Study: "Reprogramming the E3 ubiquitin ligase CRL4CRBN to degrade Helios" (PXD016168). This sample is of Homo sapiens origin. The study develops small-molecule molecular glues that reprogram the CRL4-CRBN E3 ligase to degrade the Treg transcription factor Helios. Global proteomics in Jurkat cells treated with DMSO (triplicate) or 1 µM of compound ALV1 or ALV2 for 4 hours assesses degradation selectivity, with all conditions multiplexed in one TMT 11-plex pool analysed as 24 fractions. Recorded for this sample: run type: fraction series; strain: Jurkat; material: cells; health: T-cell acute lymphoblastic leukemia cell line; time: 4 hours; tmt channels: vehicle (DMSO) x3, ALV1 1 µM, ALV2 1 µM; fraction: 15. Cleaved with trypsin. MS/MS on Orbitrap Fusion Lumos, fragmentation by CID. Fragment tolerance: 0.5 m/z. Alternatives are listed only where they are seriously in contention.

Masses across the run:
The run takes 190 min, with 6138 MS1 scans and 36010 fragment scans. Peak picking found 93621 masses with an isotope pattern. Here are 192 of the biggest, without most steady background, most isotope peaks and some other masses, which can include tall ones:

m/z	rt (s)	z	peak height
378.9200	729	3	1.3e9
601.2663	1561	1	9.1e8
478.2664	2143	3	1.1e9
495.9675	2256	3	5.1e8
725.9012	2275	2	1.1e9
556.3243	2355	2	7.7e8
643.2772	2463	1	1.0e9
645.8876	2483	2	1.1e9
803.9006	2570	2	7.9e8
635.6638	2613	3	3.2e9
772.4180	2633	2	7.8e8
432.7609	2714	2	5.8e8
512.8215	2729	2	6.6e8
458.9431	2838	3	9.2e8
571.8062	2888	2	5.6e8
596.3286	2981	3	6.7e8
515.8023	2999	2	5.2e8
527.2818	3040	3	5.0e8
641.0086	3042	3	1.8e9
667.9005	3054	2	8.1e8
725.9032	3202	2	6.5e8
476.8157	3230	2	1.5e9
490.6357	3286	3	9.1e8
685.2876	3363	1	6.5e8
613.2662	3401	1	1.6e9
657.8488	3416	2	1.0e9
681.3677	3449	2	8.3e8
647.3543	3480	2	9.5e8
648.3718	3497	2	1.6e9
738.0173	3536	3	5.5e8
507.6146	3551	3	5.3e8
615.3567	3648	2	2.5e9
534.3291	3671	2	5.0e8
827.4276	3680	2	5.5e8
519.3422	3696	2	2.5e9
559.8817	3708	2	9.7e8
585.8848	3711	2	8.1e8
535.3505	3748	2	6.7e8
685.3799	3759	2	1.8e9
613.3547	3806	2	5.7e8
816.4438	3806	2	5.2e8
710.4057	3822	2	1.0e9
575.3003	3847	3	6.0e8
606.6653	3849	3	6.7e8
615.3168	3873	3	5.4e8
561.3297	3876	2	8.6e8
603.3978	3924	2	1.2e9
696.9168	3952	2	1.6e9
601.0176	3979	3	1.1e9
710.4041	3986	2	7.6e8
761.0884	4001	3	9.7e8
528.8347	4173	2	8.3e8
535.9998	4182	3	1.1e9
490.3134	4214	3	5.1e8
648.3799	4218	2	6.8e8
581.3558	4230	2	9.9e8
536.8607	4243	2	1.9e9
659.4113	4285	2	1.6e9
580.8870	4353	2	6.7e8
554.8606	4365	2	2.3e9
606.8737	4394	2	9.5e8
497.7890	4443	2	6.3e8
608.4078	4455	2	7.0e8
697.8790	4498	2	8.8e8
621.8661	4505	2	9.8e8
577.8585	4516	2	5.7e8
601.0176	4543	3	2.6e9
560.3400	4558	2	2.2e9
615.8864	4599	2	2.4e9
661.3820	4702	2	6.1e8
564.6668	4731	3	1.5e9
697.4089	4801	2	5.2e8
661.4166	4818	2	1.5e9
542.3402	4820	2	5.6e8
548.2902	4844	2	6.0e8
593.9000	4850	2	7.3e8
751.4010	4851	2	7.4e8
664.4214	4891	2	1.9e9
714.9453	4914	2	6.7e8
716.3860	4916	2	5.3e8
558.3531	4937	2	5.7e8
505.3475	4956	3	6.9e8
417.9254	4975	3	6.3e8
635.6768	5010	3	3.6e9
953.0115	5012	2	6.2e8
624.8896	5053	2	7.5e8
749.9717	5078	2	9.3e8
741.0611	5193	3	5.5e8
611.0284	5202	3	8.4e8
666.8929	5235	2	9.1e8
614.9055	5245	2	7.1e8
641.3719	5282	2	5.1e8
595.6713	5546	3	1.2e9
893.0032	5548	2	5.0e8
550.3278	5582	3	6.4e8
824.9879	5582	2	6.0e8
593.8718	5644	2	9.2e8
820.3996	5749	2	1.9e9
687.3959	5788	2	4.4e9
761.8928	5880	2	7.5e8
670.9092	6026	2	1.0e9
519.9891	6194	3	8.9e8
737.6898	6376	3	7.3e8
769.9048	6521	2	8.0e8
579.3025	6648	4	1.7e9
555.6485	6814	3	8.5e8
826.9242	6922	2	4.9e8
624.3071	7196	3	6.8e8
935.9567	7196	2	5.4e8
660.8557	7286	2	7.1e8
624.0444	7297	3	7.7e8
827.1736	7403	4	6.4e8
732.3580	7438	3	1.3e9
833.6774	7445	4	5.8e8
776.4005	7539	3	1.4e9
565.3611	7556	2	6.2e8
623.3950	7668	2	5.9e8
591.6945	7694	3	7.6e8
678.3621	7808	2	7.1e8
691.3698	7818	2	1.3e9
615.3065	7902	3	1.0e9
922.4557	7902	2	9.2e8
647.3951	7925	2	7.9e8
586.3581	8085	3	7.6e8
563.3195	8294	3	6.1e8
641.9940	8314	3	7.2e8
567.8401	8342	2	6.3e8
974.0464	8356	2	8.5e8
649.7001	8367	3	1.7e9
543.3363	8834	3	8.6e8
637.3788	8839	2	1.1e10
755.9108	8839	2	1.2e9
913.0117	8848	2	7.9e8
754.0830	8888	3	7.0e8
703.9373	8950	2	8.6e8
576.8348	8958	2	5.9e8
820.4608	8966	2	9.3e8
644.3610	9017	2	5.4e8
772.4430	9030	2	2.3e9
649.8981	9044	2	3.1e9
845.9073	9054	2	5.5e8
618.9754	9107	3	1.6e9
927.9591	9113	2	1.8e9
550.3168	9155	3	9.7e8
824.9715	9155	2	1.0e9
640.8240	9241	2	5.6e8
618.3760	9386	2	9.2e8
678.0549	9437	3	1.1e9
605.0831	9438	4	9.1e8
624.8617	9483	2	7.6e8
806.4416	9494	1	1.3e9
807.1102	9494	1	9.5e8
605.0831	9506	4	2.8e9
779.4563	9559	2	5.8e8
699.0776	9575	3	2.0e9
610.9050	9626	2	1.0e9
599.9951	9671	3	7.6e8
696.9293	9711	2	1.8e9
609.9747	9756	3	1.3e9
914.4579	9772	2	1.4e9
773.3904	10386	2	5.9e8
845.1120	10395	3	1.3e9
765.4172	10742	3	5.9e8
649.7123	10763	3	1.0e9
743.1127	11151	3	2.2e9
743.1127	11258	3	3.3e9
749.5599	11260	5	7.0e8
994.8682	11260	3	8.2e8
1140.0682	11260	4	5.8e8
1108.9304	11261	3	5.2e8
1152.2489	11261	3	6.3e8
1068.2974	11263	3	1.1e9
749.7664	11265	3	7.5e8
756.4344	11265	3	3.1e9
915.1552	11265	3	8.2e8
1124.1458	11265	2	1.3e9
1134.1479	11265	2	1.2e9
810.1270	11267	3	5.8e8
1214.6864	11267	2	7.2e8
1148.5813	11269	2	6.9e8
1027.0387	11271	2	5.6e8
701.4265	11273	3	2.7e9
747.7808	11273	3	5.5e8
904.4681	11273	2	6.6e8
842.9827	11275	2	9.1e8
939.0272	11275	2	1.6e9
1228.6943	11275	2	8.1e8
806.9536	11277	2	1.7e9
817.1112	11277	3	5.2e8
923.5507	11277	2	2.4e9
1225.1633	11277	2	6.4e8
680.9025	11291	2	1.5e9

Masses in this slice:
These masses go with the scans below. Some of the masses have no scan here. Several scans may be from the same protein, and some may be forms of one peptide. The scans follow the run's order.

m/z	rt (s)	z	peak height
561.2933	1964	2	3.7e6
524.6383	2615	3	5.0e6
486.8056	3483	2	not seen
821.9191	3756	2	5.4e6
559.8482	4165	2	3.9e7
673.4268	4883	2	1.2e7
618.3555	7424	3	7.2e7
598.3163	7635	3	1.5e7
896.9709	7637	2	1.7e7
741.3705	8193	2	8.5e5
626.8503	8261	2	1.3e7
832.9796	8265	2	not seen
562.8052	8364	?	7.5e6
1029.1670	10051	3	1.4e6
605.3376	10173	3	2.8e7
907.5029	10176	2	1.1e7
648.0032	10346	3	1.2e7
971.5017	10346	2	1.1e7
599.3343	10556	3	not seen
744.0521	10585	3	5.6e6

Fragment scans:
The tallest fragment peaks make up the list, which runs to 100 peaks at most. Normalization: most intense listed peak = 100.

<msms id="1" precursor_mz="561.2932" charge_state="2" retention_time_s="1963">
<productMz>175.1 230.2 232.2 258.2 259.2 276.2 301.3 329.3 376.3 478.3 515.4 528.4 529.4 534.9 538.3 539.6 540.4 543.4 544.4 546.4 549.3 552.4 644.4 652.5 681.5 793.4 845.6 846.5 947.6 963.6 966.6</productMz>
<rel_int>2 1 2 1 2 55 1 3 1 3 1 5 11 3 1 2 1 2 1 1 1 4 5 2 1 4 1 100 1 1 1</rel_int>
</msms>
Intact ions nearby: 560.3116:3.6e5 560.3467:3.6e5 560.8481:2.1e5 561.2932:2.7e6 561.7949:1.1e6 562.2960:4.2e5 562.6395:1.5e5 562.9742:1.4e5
Assignments: 276.2 y2 +TR; 478.3 y4 +SD; 793.4 y6 +WE; 329.3 b1 +[+229.1629]-V; 644.4 b3 +WE; 846.5 b5 +SD; 947.6 b6 +T; 259.2 y2-NH3; 552.4 p-H2O++
First choice: [+229.1629]-VWESDTR
Confidence: confident
Alternatives: -
Source protein: Isoform 2 of Arf-GAP with GTPase, ANK repeat and PH domain-containing protein 2 (AGAP2, Q99490-2) (or a close relative)

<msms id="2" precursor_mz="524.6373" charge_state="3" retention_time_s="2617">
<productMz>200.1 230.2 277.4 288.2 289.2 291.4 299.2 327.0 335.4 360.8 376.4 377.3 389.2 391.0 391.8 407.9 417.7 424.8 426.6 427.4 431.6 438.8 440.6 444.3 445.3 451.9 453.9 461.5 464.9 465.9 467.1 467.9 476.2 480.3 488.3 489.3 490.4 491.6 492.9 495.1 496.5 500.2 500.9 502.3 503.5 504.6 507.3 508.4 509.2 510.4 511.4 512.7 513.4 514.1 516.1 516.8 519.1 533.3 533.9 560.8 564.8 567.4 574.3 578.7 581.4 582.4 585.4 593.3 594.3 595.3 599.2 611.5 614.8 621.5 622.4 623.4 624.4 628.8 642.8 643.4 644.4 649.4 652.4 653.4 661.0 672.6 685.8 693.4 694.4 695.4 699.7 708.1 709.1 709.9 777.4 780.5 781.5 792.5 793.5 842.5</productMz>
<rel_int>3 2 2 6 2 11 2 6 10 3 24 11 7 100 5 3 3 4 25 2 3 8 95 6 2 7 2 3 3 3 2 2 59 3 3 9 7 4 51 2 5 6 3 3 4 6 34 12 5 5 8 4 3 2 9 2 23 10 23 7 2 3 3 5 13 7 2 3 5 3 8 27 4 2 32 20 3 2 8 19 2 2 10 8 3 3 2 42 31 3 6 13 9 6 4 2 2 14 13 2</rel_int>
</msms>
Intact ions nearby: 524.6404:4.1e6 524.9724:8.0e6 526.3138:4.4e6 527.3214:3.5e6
Assignments: 376.4 y1 +K[+229.1629]; 507.3 y2 +M; 622.4 y3 +D; 693.4 y4 +A; 792.5 y5 +V; 444.3 b2 +[+229.1629]-TL; 581.4 b3 +H; 291.4 b3++; 652.4 b4 +A; 780.5 b5 +Q; 391.0 b5++; 440.6 b6++ +V; 476.2 b7++ +A; 533.3 b8++ +D; 489.3 y2-H2O; 445.3 b2 M+1; 508.4 y2 M+1
First choice: [+229.1629]-TLHAQVADMK[+229.1629]
Confidence: confident
Alternatives: -
Source protein: Myosin-9 (MYH9, P35579)

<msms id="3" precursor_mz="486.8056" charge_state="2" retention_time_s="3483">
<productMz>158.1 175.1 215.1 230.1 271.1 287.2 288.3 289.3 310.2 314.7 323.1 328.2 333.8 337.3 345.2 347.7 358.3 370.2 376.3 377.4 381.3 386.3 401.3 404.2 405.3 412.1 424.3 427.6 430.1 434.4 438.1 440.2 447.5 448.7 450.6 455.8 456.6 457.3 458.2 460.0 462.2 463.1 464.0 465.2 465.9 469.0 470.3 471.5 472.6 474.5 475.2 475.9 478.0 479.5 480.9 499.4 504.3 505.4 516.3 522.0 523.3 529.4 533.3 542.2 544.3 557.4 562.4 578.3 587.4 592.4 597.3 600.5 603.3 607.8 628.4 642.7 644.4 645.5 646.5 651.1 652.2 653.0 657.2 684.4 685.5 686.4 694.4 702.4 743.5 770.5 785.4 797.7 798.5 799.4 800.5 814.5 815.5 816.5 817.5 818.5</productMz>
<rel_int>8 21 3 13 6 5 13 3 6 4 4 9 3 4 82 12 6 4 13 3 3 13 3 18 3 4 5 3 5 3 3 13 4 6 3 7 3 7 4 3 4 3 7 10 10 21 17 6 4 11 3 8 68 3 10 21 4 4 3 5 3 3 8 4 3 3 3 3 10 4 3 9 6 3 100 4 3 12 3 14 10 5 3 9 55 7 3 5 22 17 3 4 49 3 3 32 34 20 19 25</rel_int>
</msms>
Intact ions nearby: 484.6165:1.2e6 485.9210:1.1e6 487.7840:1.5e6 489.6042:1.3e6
Assignments: 175.1 y1 +R; 288.3 y2 +I; 345.2 y3 +G; 587.4 y5 +LE; 287.2 b1 +[+229.1629]-G; 386.3 b2 +V; 499.4 b3 +L; 628.4 b4 +E; 685.5 b5 +G; 798.5 b6 +I; 158.1 y1-NH3; 328.2 y3-NH3; 358.3 a2; 600.5 a4; 770.5 a6; 478.0 p-H2O++; 799.4 b6 M+1
First choice: [+229.1629]-GVLEGIR
Confidence: likely
Alternatives: [+229.1629]-GVLEGLR - unlikely
Leucine and isoleucine cannot be told apart here.
Source protein: Myosin-9 (MYH9, P35579) (or a close relative)

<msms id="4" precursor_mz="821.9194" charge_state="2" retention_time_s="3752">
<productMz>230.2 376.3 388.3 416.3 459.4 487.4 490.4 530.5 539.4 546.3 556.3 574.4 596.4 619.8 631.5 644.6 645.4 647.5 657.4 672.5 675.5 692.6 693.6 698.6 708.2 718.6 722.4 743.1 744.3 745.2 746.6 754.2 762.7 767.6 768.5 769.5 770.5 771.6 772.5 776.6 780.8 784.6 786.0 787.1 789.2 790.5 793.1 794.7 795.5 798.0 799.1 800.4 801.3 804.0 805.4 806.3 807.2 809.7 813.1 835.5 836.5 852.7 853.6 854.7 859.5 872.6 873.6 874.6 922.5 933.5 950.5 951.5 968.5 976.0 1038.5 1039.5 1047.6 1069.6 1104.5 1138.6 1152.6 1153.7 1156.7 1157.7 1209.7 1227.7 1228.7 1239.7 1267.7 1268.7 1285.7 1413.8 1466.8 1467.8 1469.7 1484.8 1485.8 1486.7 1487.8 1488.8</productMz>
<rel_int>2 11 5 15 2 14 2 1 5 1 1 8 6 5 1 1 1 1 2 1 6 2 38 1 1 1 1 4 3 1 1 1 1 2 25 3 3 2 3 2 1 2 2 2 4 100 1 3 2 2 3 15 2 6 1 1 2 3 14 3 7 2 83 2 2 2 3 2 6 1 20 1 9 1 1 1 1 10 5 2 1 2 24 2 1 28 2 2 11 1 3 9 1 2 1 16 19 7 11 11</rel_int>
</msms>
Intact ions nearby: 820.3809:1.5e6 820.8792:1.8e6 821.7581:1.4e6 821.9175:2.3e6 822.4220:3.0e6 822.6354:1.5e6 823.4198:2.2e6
Assignments: 376.3 y1 +K[+229.1629]; 539.4 y2 +Y; 596.4 y3 +G; 693.6 y4 +P; 853.6 y5 +C[+57.0215]; 968.5 y6 +D; 1069.6 y7 +T; 1156.7 y8 +S; 1227.7 y9 +A; 416.3 b1 +[+229.1629]-W; 487.4 b2 +A; 574.4 b3 +S; 790.5 b5 +TD; 950.5 b6 +C[+57.0215]; 1104.5 b8 +PG; 1267.7 b9 +Y; 835.5 y5-H2O; 836.5 y5-NH3; 657.4 b4-H2O; 772.5 b5-H2O; 388.3 a1; 459.4 a2; 922.5 a6; 1239.7 a9; 813.1 p-H2O++; 854.7 y5 M+1; 1157.7 y8 M+1; 1228.7 y9 M+1; 1268.7 b9 M+1
First choice: [+229.1629]-WASTDC[+57.0215]PGYK[+229.1629]
Confidence: confident
Alternatives: -
Source protein: Guanine nucleotide exchange factor subunit RIC1 (RIC1, Q4ADV7)

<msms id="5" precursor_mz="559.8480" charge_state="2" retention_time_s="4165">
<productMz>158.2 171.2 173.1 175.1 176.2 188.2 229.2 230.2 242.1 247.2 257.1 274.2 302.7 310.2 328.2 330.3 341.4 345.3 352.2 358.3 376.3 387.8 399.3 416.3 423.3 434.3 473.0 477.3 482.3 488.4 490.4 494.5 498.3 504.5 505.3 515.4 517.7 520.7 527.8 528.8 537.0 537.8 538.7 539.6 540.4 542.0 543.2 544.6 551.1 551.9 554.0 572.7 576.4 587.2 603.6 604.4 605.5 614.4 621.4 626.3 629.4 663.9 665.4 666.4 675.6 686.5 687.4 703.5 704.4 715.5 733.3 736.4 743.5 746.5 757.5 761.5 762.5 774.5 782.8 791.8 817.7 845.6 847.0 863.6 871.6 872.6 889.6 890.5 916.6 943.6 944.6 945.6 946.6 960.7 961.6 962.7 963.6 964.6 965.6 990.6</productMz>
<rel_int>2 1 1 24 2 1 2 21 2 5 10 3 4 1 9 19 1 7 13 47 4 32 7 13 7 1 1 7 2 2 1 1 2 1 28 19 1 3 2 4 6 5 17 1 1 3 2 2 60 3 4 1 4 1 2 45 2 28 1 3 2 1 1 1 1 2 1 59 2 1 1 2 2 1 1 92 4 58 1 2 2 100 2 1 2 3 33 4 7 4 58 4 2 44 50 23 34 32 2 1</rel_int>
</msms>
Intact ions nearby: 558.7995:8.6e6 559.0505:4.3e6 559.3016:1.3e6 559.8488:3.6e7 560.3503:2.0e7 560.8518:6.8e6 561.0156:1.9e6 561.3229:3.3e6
Assignments: 175.1 y1 +R; 274.2 y2 +V; 345.3 y3 +A; 416.3 y4 +A; 515.4 y5 +V; 614.4 y6 +V; 761.5 y7 +F; 358.3 b1 +[+229.1629]-Q; 505.3 b2 +F; 604.4 b3 +V; 703.5 b4 +V; 774.5 b5 +A; 845.6 b6 +A; 944.6 b7 +V; 257.1 y2-NH3; 328.2 y3-NH3; 399.3 y4-NH3; 686.5 b4-NH3; 330.3 a1; 477.3 a2; 576.4 a3; 916.6 a7; 551.1 p-H2O++; 605.5 b3 M+1; 687.4 b4-NH3 M+1; 704.4 b4 M+1; 762.5 y7 M+1; 945.6 b7 M+1
First choice: [+229.1629]-QFVVAAVR
Confidence: confident
Alternatives: -
Source protein: Isoform 2 of Arf-GAP with GTPase, ANK repeat and PH domain-containing protein 2 (AGAP2, Q99490-2)

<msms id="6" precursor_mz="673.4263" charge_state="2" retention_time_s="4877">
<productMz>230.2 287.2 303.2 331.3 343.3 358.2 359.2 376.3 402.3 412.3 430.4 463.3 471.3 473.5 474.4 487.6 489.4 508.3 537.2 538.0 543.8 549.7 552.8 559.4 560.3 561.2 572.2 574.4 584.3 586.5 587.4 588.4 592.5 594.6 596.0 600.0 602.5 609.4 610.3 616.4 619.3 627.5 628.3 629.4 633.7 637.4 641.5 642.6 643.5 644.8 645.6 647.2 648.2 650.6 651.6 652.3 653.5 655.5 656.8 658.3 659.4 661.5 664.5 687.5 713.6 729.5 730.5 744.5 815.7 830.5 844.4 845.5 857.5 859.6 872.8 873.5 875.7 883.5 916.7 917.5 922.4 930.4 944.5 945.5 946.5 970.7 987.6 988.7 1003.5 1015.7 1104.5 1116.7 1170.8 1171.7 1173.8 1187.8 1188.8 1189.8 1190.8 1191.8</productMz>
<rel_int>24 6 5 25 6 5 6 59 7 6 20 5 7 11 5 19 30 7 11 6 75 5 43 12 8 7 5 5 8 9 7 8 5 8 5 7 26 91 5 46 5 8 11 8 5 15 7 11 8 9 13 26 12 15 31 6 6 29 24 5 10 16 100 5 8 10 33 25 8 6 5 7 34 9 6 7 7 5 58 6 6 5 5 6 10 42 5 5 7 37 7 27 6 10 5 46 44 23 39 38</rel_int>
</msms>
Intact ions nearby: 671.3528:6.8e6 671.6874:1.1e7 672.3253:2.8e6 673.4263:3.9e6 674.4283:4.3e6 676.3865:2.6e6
Assignments: 376.3 y1 +K[+229.1629]; 489.4 y2 +L; 602.5 y3 +L; 730.5 y4 +Q; 859.6 y5 +E; 916.7 y6 +G; 1015.7 y7 +V; 331.3 b1 +[+229.1629]-T; 430.4 b2 +V; 616.4 b4 +GE; 744.5 b5 +Q; 857.5 b6 +L; 970.7 b7 +L; 358.2 y1-H2O; 359.2 y1-NH3; 471.3 y2-H2O; 412.3 b2-H2O; 303.2 a1; 402.3 a2; 588.4 a4; 664.5 p-H2O++; 917.5 y6 M+1
First choice: [+229.1629]-TVGEQLLK[+229.1629]
Confidence: confident
Alternatives: -
Source protein: Guanine nucleotide exchange factor subunit RIC1 (RIC1, Q4ADV7)

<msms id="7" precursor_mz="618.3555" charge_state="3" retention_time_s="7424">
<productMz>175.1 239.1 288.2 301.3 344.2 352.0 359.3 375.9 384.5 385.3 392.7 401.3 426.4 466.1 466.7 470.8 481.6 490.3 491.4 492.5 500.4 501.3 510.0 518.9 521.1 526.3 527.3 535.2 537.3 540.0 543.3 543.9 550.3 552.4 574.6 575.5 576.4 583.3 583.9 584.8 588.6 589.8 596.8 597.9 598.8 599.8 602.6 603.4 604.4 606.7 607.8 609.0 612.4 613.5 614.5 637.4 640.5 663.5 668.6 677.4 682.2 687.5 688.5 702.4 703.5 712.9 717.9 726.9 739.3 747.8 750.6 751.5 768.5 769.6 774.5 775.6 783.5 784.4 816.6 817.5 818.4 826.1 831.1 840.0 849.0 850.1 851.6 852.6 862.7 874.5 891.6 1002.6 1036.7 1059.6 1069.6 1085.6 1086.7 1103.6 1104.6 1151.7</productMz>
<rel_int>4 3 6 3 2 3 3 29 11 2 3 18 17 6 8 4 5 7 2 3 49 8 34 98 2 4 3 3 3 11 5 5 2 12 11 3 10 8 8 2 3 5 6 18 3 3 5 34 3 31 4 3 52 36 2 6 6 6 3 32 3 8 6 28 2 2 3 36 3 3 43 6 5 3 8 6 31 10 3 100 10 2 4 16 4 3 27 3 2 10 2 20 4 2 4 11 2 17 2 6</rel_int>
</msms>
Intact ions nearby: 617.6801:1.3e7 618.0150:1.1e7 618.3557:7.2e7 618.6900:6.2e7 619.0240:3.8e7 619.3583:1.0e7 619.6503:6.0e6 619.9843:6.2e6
Assignments: 175.1 y1 +R; 288.2 y2 +I; 401.3 y3 +L; 500.4 y4 +V; 613.5 y5 +L; 750.6 y6 +H; 375.9 y6++; 851.6 y7 +T; 426.4 y7++; 1036.7 y9 +GQ; 518.9 y9++; 1151.7 y10 +D; 576.4 y10++; 359.3 b1 +[+229.1629]-E; 603.4 b3 +ML; 702.4 b4 +V; 817.5 b5 +D; 874.5 b6 +G; 1002.6 b7 +Q; 1103.6 b8 +T; 552.4 b8++; 677.4 b10++ +HL; 726.9 b11++ +V; 783.5 b12++ +L; 840.0 b13++ +I; 510.0 y9-H2O++; 1085.6 b8-H2O; 612.4 p-H2O+++; 501.3 y4 M+1; 604.4 b3 M+1; 614.5 y5 M+1; 703.5 b4 M+1; 751.5 y6 M+1; 818.4 b5 M+1; 852.6 y7 M+1; 1086.7 b8-H2O M+1; 1104.6 b8 M+1
First choice: [+229.1629]-EMLVDGQTHLVLIR
Confidence: confident
Alternatives: -
Source protein: Isoform 2 of Arf-GAP with GTPase, ANK repeat and PH domain-containing protein 2 (AGAP2, Q99490-2) (or a close relative)

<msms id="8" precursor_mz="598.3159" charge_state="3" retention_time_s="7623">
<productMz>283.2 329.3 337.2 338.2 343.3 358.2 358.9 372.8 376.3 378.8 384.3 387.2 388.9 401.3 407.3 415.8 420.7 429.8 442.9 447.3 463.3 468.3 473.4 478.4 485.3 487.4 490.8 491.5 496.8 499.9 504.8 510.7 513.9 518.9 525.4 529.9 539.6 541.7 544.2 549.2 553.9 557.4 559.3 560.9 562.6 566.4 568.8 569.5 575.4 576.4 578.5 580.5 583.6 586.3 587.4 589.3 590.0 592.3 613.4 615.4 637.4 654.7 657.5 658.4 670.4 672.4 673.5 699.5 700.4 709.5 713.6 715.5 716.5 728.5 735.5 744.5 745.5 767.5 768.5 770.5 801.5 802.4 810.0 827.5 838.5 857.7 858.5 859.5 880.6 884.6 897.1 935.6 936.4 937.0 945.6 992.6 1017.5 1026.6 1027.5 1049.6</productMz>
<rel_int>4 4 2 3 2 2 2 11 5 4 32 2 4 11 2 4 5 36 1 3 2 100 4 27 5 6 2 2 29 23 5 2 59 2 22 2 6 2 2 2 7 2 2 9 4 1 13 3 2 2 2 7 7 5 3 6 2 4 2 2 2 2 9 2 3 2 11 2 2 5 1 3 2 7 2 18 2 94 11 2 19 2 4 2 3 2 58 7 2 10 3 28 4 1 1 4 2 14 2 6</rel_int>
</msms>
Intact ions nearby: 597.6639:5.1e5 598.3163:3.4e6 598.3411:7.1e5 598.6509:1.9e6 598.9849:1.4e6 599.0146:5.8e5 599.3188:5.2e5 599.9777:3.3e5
Assignments: 338.2 y2 +YR; 485.3 y3 +F; 670.4 y5 +GQ; 767.5 y6 +P; 384.3 y6++; 838.5 y7 +A; 935.6 y8 +P; 468.3 y8++; 992.6 y9 +G; 496.8 y9++; 1049.6 y10 +G; 525.4 y10++; 560.9 y11++ +A; 487.4 b3 +[+229.1629]-SGL; 673.5 b4 +W; 744.5 b5 +A; 372.8 b5++; 801.5 b6 +G; 401.3 b6++; 858.5 b7 +G; 429.8 b7++; 478.4 b8++ +P; 1026.6 b9 +A; 513.9 b9++; 728.5 b13++; 810.0 b14++ +Y; 745.5 b5 M+1; 768.5 y6 M+1; 802.4 b6 M+1; 859.5 b7 M+1; 936.4 y8 M+1; 1027.5 b9 M+1
First choice: [+229.1629]-SGLWAGGPAPGQFYR
Confidence: confident
Alternatives: -
Source protein: Proteasome subunit beta type-4 (PSMB4, P28070)

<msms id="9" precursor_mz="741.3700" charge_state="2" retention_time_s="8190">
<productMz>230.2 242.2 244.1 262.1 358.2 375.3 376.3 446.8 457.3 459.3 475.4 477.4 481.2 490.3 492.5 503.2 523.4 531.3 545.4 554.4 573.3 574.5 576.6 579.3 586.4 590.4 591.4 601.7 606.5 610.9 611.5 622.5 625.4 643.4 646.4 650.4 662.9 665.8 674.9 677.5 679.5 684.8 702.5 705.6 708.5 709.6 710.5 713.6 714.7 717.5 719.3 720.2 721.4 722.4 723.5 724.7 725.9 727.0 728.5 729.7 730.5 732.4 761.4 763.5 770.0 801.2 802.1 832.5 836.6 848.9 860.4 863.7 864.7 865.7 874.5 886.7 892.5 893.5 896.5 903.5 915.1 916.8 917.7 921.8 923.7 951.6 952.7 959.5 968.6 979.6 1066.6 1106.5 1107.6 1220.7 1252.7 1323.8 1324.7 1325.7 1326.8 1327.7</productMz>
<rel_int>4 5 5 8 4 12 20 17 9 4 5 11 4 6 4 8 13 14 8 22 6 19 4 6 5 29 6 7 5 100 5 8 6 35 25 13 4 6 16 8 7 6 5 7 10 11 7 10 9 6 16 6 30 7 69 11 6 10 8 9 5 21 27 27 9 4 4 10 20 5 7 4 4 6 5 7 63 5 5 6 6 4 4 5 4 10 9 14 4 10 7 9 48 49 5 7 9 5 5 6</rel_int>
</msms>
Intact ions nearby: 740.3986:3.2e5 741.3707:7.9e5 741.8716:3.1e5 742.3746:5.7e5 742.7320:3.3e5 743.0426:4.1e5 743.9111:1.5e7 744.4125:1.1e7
Assignments: 262.1 y2 +QD; 375.3 y3 +L; 503.2 y4 +Q; 590.4 y5 +S; 719.3 y6 +E; 832.5 y7 +L; 903.5 y8 +A; 492.5 b2 +[+229.1629]-DF; 650.4 b4 +SA; 763.5 b5 +L; 892.5 b6 +E; 979.6 b7 +S; 1107.6 b8 +Q; 1220.7 b9 +L; 244.1 y2-H2O; 358.2 y3-NH3; 573.3 y5-NH3; 874.5 b6-H2O; 732.4 p-H2O++; 591.4 y5 M+1; 720.2 y6 M+1; 893.5 b6 M+1
First choice: [+229.1629]-DFSALESQLQD
Confidence: confident
Alternatives: -
Source protein: Myosin-9 (MYH9, P35579)

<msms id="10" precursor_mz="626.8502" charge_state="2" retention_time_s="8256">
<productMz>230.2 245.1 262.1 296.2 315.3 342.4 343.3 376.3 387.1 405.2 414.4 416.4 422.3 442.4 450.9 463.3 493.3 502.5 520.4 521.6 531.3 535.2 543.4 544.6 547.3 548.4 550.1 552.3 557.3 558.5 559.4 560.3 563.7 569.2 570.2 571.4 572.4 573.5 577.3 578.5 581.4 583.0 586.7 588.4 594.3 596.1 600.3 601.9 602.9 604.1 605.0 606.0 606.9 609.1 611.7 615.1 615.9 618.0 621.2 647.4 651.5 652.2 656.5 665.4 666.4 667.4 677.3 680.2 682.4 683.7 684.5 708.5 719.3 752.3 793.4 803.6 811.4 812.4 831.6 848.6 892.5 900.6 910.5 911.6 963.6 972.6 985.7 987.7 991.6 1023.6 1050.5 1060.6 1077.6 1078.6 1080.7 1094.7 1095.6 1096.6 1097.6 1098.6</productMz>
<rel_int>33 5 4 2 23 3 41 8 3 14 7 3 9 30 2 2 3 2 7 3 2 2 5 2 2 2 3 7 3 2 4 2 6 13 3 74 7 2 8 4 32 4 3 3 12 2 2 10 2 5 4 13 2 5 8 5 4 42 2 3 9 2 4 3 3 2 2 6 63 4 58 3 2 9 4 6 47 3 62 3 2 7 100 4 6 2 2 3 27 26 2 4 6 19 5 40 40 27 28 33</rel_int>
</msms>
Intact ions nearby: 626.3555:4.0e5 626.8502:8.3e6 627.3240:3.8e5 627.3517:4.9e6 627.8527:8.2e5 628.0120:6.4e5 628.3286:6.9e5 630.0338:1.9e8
Assignments: 262.1 y2 +SR; 422.3 y3 +C[+57.0215]; 569.2 y4 +F; 682.4 y5 +L; 811.4 y6 +E; 910.5 y7 +V; 343.3 b1 +[+229.1629]-L; 442.4 b2 +V; 571.4 b3 +E; 684.5 b4 +L; 831.6 b5 +F; 991.6 b6 +C[+57.0215]; 1078.6 b7 +S; 405.2 y3-NH3; 552.3 y4-NH3; 665.4 y5-NH3; 793.4 y6-H2O; 892.5 y7-H2O; 1060.6 b7-H2O; 315.3 a1; 414.4 a2; 543.4 a3; 656.5 a4; 803.6 a5; 618.0 p-H2O++; 570.2 y4 M+1; 572.4 b3 M+1; 812.4 y6 M+1; 911.6 y7 M+1
First choice: [+229.1629]-LVELFC[+57.0215]SR
Confidence: confident
Alternatives: -
Source protein: Bcl-2-like protein 12 (BCL2L12, Q9HB09)

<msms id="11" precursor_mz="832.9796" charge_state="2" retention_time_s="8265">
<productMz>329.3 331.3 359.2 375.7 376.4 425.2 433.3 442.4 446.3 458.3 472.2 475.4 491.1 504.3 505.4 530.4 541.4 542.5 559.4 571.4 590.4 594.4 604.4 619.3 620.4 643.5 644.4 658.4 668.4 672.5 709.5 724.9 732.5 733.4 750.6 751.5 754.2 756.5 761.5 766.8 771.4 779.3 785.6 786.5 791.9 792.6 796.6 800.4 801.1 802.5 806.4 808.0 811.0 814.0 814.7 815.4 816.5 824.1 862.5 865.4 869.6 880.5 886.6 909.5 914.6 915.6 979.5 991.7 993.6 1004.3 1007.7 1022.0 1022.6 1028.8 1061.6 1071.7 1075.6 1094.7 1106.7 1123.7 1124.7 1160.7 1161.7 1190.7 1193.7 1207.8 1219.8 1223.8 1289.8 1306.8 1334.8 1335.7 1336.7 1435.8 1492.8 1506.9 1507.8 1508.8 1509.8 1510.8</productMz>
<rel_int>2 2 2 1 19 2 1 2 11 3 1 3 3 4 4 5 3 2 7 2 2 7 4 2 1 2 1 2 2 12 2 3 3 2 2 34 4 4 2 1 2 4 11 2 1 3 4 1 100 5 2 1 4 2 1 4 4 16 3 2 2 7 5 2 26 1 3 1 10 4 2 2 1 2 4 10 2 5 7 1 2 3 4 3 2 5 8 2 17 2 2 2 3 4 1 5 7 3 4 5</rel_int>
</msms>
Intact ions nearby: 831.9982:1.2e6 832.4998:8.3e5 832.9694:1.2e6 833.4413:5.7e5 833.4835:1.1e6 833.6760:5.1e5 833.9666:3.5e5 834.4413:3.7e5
Assignments: 376.4 y1 +K[+229.1629]; 751.5 y4 +PYN[+0.9840]; 880.5 y5 +E; 993.6 y6 +L; 1106.7 y7 +L; 1219.8 y8 +L; 331.3 b1 +[+229.1629]-T; 446.3 b2 +D; 559.4 b3 +L; 672.5 b4 +L; 785.6 b5 +L; 914.6 b6 +E; 1289.8 b9 +PYN[+0.9840]; 862.5 y5-H2O; 541.4 b3-H2O; 886.6 a6; 824.1 p-H2O++; 786.5 b5 M+1; 915.6 b6 M+1
First choice: [+229.1629]-TDLLLEPYN[+0.9840]K[+229.1629]
Confidence: confident
Alternatives: -
Source protein: Myosin-9 (MYH9, P35579)

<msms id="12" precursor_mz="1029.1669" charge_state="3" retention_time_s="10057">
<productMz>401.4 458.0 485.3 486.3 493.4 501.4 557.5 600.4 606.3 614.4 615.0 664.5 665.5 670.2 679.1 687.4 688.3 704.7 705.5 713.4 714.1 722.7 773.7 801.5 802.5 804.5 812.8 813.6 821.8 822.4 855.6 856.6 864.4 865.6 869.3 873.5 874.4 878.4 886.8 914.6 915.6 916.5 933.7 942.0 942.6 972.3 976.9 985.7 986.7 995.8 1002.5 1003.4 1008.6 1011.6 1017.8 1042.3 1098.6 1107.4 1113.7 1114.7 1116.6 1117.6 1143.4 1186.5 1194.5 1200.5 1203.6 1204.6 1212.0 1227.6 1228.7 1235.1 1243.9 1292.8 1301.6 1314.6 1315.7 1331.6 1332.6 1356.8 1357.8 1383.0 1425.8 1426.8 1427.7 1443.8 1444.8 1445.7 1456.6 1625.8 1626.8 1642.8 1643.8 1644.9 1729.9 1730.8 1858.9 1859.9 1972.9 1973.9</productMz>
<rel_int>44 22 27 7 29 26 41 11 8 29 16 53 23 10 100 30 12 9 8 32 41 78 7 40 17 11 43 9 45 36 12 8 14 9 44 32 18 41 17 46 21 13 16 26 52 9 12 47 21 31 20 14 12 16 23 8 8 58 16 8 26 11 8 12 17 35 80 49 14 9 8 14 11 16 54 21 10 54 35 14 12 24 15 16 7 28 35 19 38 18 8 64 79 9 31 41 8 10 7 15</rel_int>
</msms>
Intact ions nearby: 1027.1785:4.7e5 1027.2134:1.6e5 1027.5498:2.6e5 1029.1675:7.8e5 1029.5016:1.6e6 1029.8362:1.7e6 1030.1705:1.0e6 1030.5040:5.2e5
Assignments: 485.3 y3 +YFR; 600.4 y4 +D; 687.4 y5 +S; 873.5 y6 +W; 1002.5 y7 +E; 1116.6 y8 +N; 1203.6 y9 +S; 1331.6 y10 +Q; 1444.8 y11 +L; 773.7 y12++ +T; 1642.8 y13 +P; 1729.9 y14 +S; 1858.9 y15 +E; 1972.9 y16 +N; 1143.4 y19++ +IAQ; 1212.0 y20++ +H; 501.4 b3 +[+229.1629]-SAL; 664.5 b4 +Y; 801.5 b5 +H; 401.4 b5++; 914.6 b6 +I; 458.0 b6++; 493.4 b7++ +A; 1113.7 b8 +Q; 557.5 b8++; 1227.6 b9 +N; 614.4 b9++; 1356.8 b10 +E; 679.1 b10++; 1443.8 b11 +S; 722.7 b11++; 878.4 b14++ +PTL; 942.0 b15++ +Q; 1107.4 b18++ +SNE; 1200.5 b19++ +W; 1243.9 b20++ +S; 1301.6 b21++ +D; 1383.0 b22++ +Y; 1456.6 b23++ +F; 1186.5 y9-NH3; 1314.6 y10-NH3; 1625.8 y13-NH3; 1042.3 y17-H2O++; 1425.8 b11-H2O; 869.3 b14-H2O++; 821.8 b13++ or y13++; 985.7 b16++ or b7; 1426.8 b11-NH3 or y11-H2O; 486.3 y3 M+1; 665.5 b4 M+1; 688.3 y5 M+1; 802.5 b5 M+1; 874.4 y6 M+1; 915.6 b6 M+1; 1003.4 y7 M+1; 1114.7 b8 M+1; 1117.6 y8 M+1; 1204.6 y9 M+1; 1228.7 b9 M+1; 1315.7 y10-NH3 M+1; 1332.6 y10 M+1; 1357.8 b10 M+1; 1445.7 y11 M+1; 1626.8 y13-NH3 M+1; 1643.8 y13 M+1; 1859.9 y15 M+1
First choice: [+229.1629]-SALYHIAQNESPTLQSNEWSDYFR
Confidence: confident
Alternatives: -
Source protein: Serine/threonine-protein kinase TAO1 (TAOK1, Q7L7X3)

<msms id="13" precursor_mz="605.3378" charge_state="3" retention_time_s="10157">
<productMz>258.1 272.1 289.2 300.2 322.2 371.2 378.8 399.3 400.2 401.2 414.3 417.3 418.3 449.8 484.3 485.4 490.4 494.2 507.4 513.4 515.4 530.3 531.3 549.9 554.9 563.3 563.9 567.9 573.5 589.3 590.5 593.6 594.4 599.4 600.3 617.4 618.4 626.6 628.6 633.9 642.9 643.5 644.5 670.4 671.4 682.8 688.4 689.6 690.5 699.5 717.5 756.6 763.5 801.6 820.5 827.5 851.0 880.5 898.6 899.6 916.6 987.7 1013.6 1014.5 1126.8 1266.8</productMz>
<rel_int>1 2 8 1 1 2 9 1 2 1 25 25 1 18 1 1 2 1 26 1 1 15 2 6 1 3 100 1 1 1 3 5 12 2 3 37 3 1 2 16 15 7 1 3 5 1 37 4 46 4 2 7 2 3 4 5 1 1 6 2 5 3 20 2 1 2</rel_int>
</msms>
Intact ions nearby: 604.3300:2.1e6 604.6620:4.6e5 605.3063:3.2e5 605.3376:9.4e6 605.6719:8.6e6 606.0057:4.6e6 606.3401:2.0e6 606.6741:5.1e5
Assignments: 289.2 y2 +NR; 417.3 y3 +Q; 530.3 y4 +L; 617.4 y5 +S; 688.4 y6 +A; 801.6 y7 +I; 916.6 y8 +D; 987.7 y9 +A; 643.5 b4; 756.6 b5 +L; 378.8 b5++; 827.5 b6 +A; 414.3 b6++; 898.6 b7 +A; 1013.6 b8 +D; 507.4 b8++; 563.9 b9++ +I; 642.9 b11++ +AS; 699.5 b12++ +L; 820.5 b14++ +QN; 400.2 y3-NH3; 600.3 y5-NH3; 670.4 y6-H2O; 671.4 y6-NH3; 590.5 b10-H2O++; 633.9 b11-H2O++; 690.5 b12-H2O++; 449.8 b7++ or y8-H2O++; 418.3 y3 M+1; 531.3 y4 M+1; 618.4 y5 M+1; 644.5 b4 M+1; 689.6 y6 M+1; 899.6 b7 M+1; 1014.5 b8 M+1
First choice: [+229.1629]-DGLQLAADIASLQNR
Confidence: confident
Alternatives: -
Source protein: Vacuolar ATPase assembly protein VMA22 (VMA22, Q96NT0)

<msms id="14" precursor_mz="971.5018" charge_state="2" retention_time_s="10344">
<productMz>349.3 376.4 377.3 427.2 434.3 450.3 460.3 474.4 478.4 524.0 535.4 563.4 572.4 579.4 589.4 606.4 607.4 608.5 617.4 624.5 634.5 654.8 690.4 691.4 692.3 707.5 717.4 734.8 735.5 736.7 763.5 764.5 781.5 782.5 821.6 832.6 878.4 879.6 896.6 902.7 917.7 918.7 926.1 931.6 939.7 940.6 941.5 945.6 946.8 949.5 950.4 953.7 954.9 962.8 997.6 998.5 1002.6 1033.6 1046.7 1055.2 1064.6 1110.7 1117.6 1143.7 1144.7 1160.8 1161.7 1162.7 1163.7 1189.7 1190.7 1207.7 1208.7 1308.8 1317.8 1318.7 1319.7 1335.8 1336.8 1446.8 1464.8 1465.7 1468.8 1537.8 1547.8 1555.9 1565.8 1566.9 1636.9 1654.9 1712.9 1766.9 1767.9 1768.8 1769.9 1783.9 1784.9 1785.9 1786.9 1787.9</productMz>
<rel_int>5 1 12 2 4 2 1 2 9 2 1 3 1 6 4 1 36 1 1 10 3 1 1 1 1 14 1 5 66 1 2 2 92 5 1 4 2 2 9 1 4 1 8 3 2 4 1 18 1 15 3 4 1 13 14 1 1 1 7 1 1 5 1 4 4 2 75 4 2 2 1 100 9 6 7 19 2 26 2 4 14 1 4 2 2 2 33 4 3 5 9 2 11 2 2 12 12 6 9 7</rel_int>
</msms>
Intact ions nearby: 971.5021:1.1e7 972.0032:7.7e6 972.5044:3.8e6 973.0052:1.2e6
Assignments: 474.4 y4; 634.5 y5 +C[+57.0215]; 781.5 y6 +F; 896.6 y7 +D; 997.6 y8 +T; 1110.7 y9 +I; 1207.7 y10 +P; 1335.8 y11 +Q; 1464.8 y12 +E; 1565.8 y13 +T; 377.3 b1 +[+229.1629]-F; 478.4 b2 +T; 607.4 b3 +E; 735.5 b4 +Q; 832.6 b5 +P; 945.6 b6 +I; 1046.7 b7 +T; 1161.7 b8 +D; 1308.8 b9 +F; 1468.8 b10 +C[+57.0215]; 1555.9 b11 +S; 1654.9 b12 +V; 1767.9 b13 +I; 763.5 y6-H2O; 1317.8 y11-H2O; 1318.7 y11-NH3; 1446.8 y12-H2O; 1547.8 y13-H2O; 589.4 b3-H2O; 1143.7 b8-H2O; 1537.8 b11-H2O; 1636.9 b12-H2O; 349.3 a1; 450.3 a2; 579.4 a3; 707.5 a4; 917.7 a6; 962.8 p-H2O++; 608.5 b3 M+1; 736.7 b4 M+1; 782.5 y6 M+1; 998.5 y8 M+1; 1162.7 b8 M+1; 1208.7 y10 M+1; 1319.7 y11-NH3 M+1; 1336.8 y11 M+1; 1465.7 y12 M+1; 1566.9 y13 M+1; 1768.8 b13 M+1
First choice: [+229.1629]-FTEQPITDFC[+57.0215]SVIR
Confidence: confident
Alternatives: -
Source protein: Zinc finger protein 277 (ZNF277, Q9NRM2)

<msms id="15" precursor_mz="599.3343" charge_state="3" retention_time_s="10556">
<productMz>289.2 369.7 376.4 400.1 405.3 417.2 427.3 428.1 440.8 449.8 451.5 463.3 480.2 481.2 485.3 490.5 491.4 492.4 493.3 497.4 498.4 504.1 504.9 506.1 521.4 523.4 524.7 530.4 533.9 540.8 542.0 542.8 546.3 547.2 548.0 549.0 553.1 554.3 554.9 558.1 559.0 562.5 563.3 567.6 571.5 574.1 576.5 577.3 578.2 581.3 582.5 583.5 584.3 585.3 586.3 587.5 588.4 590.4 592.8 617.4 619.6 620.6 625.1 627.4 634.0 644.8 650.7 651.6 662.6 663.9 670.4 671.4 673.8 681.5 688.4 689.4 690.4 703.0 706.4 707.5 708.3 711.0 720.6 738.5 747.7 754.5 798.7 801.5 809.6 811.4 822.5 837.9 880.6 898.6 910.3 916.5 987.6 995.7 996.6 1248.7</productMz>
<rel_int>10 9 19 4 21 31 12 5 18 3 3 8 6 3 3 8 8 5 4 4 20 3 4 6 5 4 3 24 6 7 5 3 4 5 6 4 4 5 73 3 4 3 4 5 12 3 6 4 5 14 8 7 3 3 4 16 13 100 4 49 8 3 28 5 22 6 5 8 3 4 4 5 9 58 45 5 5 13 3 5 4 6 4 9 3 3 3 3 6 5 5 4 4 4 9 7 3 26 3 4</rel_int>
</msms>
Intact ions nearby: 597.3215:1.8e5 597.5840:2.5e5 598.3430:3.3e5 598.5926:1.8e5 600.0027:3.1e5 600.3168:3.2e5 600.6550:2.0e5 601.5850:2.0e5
Relative to scan 13, this peptide measures about 18.01 Da lighter. Recurring here: that scan's y2, y3, y4, y5, y6, y7, y8 and y9. Moved by the same mass, divided by the ion's charge: that scan's b5 to 738.5, b6 to 809.6, b6++ to 405.3, b7 to 880.6, b8 to 995.7.
Assignments: 289.2 y2 +NR; 417.2 y3 +Q; 530.4 y4 +L; 617.4 y5 +S; 688.4 y6 +A; 801.5 y7 +I; 916.5 y8 +D; 987.6 y9 +A; 497.4 b3 +[+229.1629]-D[-18.0106]GL; 738.5 b5 +QL; 809.6 b6 +A; 405.3 b6++; 880.6 b7 +A; 440.8 b7++; 995.7 b8 +D; 498.4 b8++; 554.9 b9++ +I; 590.4 b10++ +A; 634.0 b11++ +S; 670.4 y6-H2O; 671.4 y6-NH3; 581.3 b10-H2O++; 625.1 b11-H2O++; 681.5 b12-H2O++; 689.4 y6 M+1; 996.6 b8 M+1
First choice: [+229.1629]-D[-18.0106]GLQLAADIASLQNR
Confidence: probable
Alternatives: -
Source protein: Vacuolar ATPase assembly protein VMA22 (VMA22, Q96NT0)

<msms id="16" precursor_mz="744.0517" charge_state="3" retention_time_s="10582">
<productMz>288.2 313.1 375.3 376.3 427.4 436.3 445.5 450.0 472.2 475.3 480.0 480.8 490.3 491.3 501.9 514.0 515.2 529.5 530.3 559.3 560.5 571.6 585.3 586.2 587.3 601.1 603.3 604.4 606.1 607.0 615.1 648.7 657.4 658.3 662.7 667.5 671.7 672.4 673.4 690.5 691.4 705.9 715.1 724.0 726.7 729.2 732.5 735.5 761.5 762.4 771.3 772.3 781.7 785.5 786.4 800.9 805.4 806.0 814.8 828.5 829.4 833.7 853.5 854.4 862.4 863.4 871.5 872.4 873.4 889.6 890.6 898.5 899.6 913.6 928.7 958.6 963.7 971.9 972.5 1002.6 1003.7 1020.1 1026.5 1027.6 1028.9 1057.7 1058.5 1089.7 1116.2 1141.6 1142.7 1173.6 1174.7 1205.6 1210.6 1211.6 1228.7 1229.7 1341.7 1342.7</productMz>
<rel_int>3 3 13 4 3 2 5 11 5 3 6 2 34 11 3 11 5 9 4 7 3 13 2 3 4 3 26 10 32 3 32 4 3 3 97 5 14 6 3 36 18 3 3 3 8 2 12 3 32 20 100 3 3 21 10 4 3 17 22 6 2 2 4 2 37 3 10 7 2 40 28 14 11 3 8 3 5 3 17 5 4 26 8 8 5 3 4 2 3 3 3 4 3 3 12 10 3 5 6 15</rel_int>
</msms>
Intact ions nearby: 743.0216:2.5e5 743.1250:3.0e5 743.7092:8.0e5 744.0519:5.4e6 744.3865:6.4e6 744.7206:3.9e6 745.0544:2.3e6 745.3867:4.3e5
Assignments: 288.2 y2 +IR; 375.3 y3 +S; 490.3 y4 +D; 690.5 y6 +SL; 761.5 y7 +A; 889.6 y8 +Q; 1002.6 y9 +I; 501.9 y9++; 1089.7 y10 +S; 559.3 b3 +[+229.1629]-VDD; 785.5 b5 +PE; 898.5 b6 +L; 450.0 b6++; 1026.5 b7 +Q; 514.0 b7++; 1141.6 b8 +D; 1228.7 b9 +S; 615.1 b9++; 1341.7 b10 +I; 671.7 b10++; 771.3 b12++ +QA; 814.8 b13++ +S; 672.4 y6-H2O; 1210.6 b9-H2O; 606.1 b9-H2O++; 662.7 b10-H2O++; 726.7 b11-H2O++; 376.3 y3 M+1; 491.3 y4 M+1; 560.5 b3 M+1; 691.4 y6 M+1; 762.4 y7 M+1; 786.4 b5 M+1; 890.6 y8 M+1; 1003.7 y9 M+1; 1211.6 b9-H2O M+1
First choice: [+229.1629]-VDDPELQDSIQASLDSIR
Confidence: confident
Alternatives: -
Source protein: Isoform 2 of Arf-GAP with GTPase, ANK repeat and PH domain-containing protein 2 (AGAP2, Q99490-2)

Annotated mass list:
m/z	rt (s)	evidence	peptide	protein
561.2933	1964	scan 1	[+229.1629]-VWESDTR	AGAP2 (or a close relative)
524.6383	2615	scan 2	[+229.1629]-TLHAQVADMK[+229.1629]	MYH9
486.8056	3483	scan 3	[+229.1629]-GVLEGIR (I or L uncertain)	MYH9 (or a close relative)
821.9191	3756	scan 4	[+229.1629]-WASTDC[+57.0215]PGYK[+229.1629]	RIC1
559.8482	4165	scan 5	[+229.1629]-QFVVAAVR	AGAP2
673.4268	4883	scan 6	[+229.1629]-TVGEQLLK[+229.1629]	RIC1
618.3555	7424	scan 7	[+229.1629]-EMLVDGQTHLVLIR	AGAP2 (or a close relative)
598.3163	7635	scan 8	[+229.1629]-SGLWAGGPAPGQFYR	PSMB4
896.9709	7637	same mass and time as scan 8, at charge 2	[+229.1629]-SGLWAGGPAPGQFYR	PSMB4
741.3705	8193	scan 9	[+229.1629]-DFSALESQLQD	MYH9
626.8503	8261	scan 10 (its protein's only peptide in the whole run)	[+229.1629]-LVELFC[+57.0215]SR	BCL2L12 (rests on one peptide)
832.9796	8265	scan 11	[+229.1629]-TDLLLEPYN[+0.9840]K[+229.1629]	MYH9
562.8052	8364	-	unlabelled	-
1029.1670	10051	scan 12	[+229.1629]-SALYHIAQNESPTLQSNEWSDYFR	TAOK1
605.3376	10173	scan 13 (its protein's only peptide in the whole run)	[+229.1629]-DGLQLAADIASLQNR	VMA22 (rests on one peptide)
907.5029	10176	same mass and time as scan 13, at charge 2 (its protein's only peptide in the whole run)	[+229.1629]-DGLQLAADIASLQNR	VMA22 (rests on one peptide)
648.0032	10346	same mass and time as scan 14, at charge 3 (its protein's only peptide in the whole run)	[+229.1629]-FTEQPITDFC[+57.0215]SVIR	ZNF277 (rests on one peptide)
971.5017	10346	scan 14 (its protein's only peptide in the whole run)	[+229.1629]-FTEQPITDFC[+57.0215]SVIR	ZNF277 (rests on one peptide)
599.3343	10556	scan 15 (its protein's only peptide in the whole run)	[+229.1629]-D[-18.0106]GLQLAADIASLQNR	VMA22 (rests on one peptide)
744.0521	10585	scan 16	[+229.1629]-VDDPELQDSIQASLDSIR	AGAP2

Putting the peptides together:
- Scans 1, 5, 7 and 16: 4 peptides of Isoform 2 of Arf-GAP with GTPase, ANK repeat and PH domain-containing protein 2 (AGAP2, Q99490-2). These scans cover residues 6-13, 36-53, 109-122 and 654-660 of its 836 residues. 2 of the peptides could also come from a close relative.
- Scans 2, 3, 9 and 11: 4 peptides of Myosin-9 (MYH9, P35579). These scans cover residues 290-299, 696-702, 1302-1312 and 1361-1370 of its 1960 residues. 1 of the peptides could also come from a close relative.
- Scans 4 and 6: 2 peptides of Guanine nucleotide exchange factor subunit RIC1 (RIC1, Q4ADV7). These scans cover residues 1141-1148 and 1323-1332 of its 1423 residues.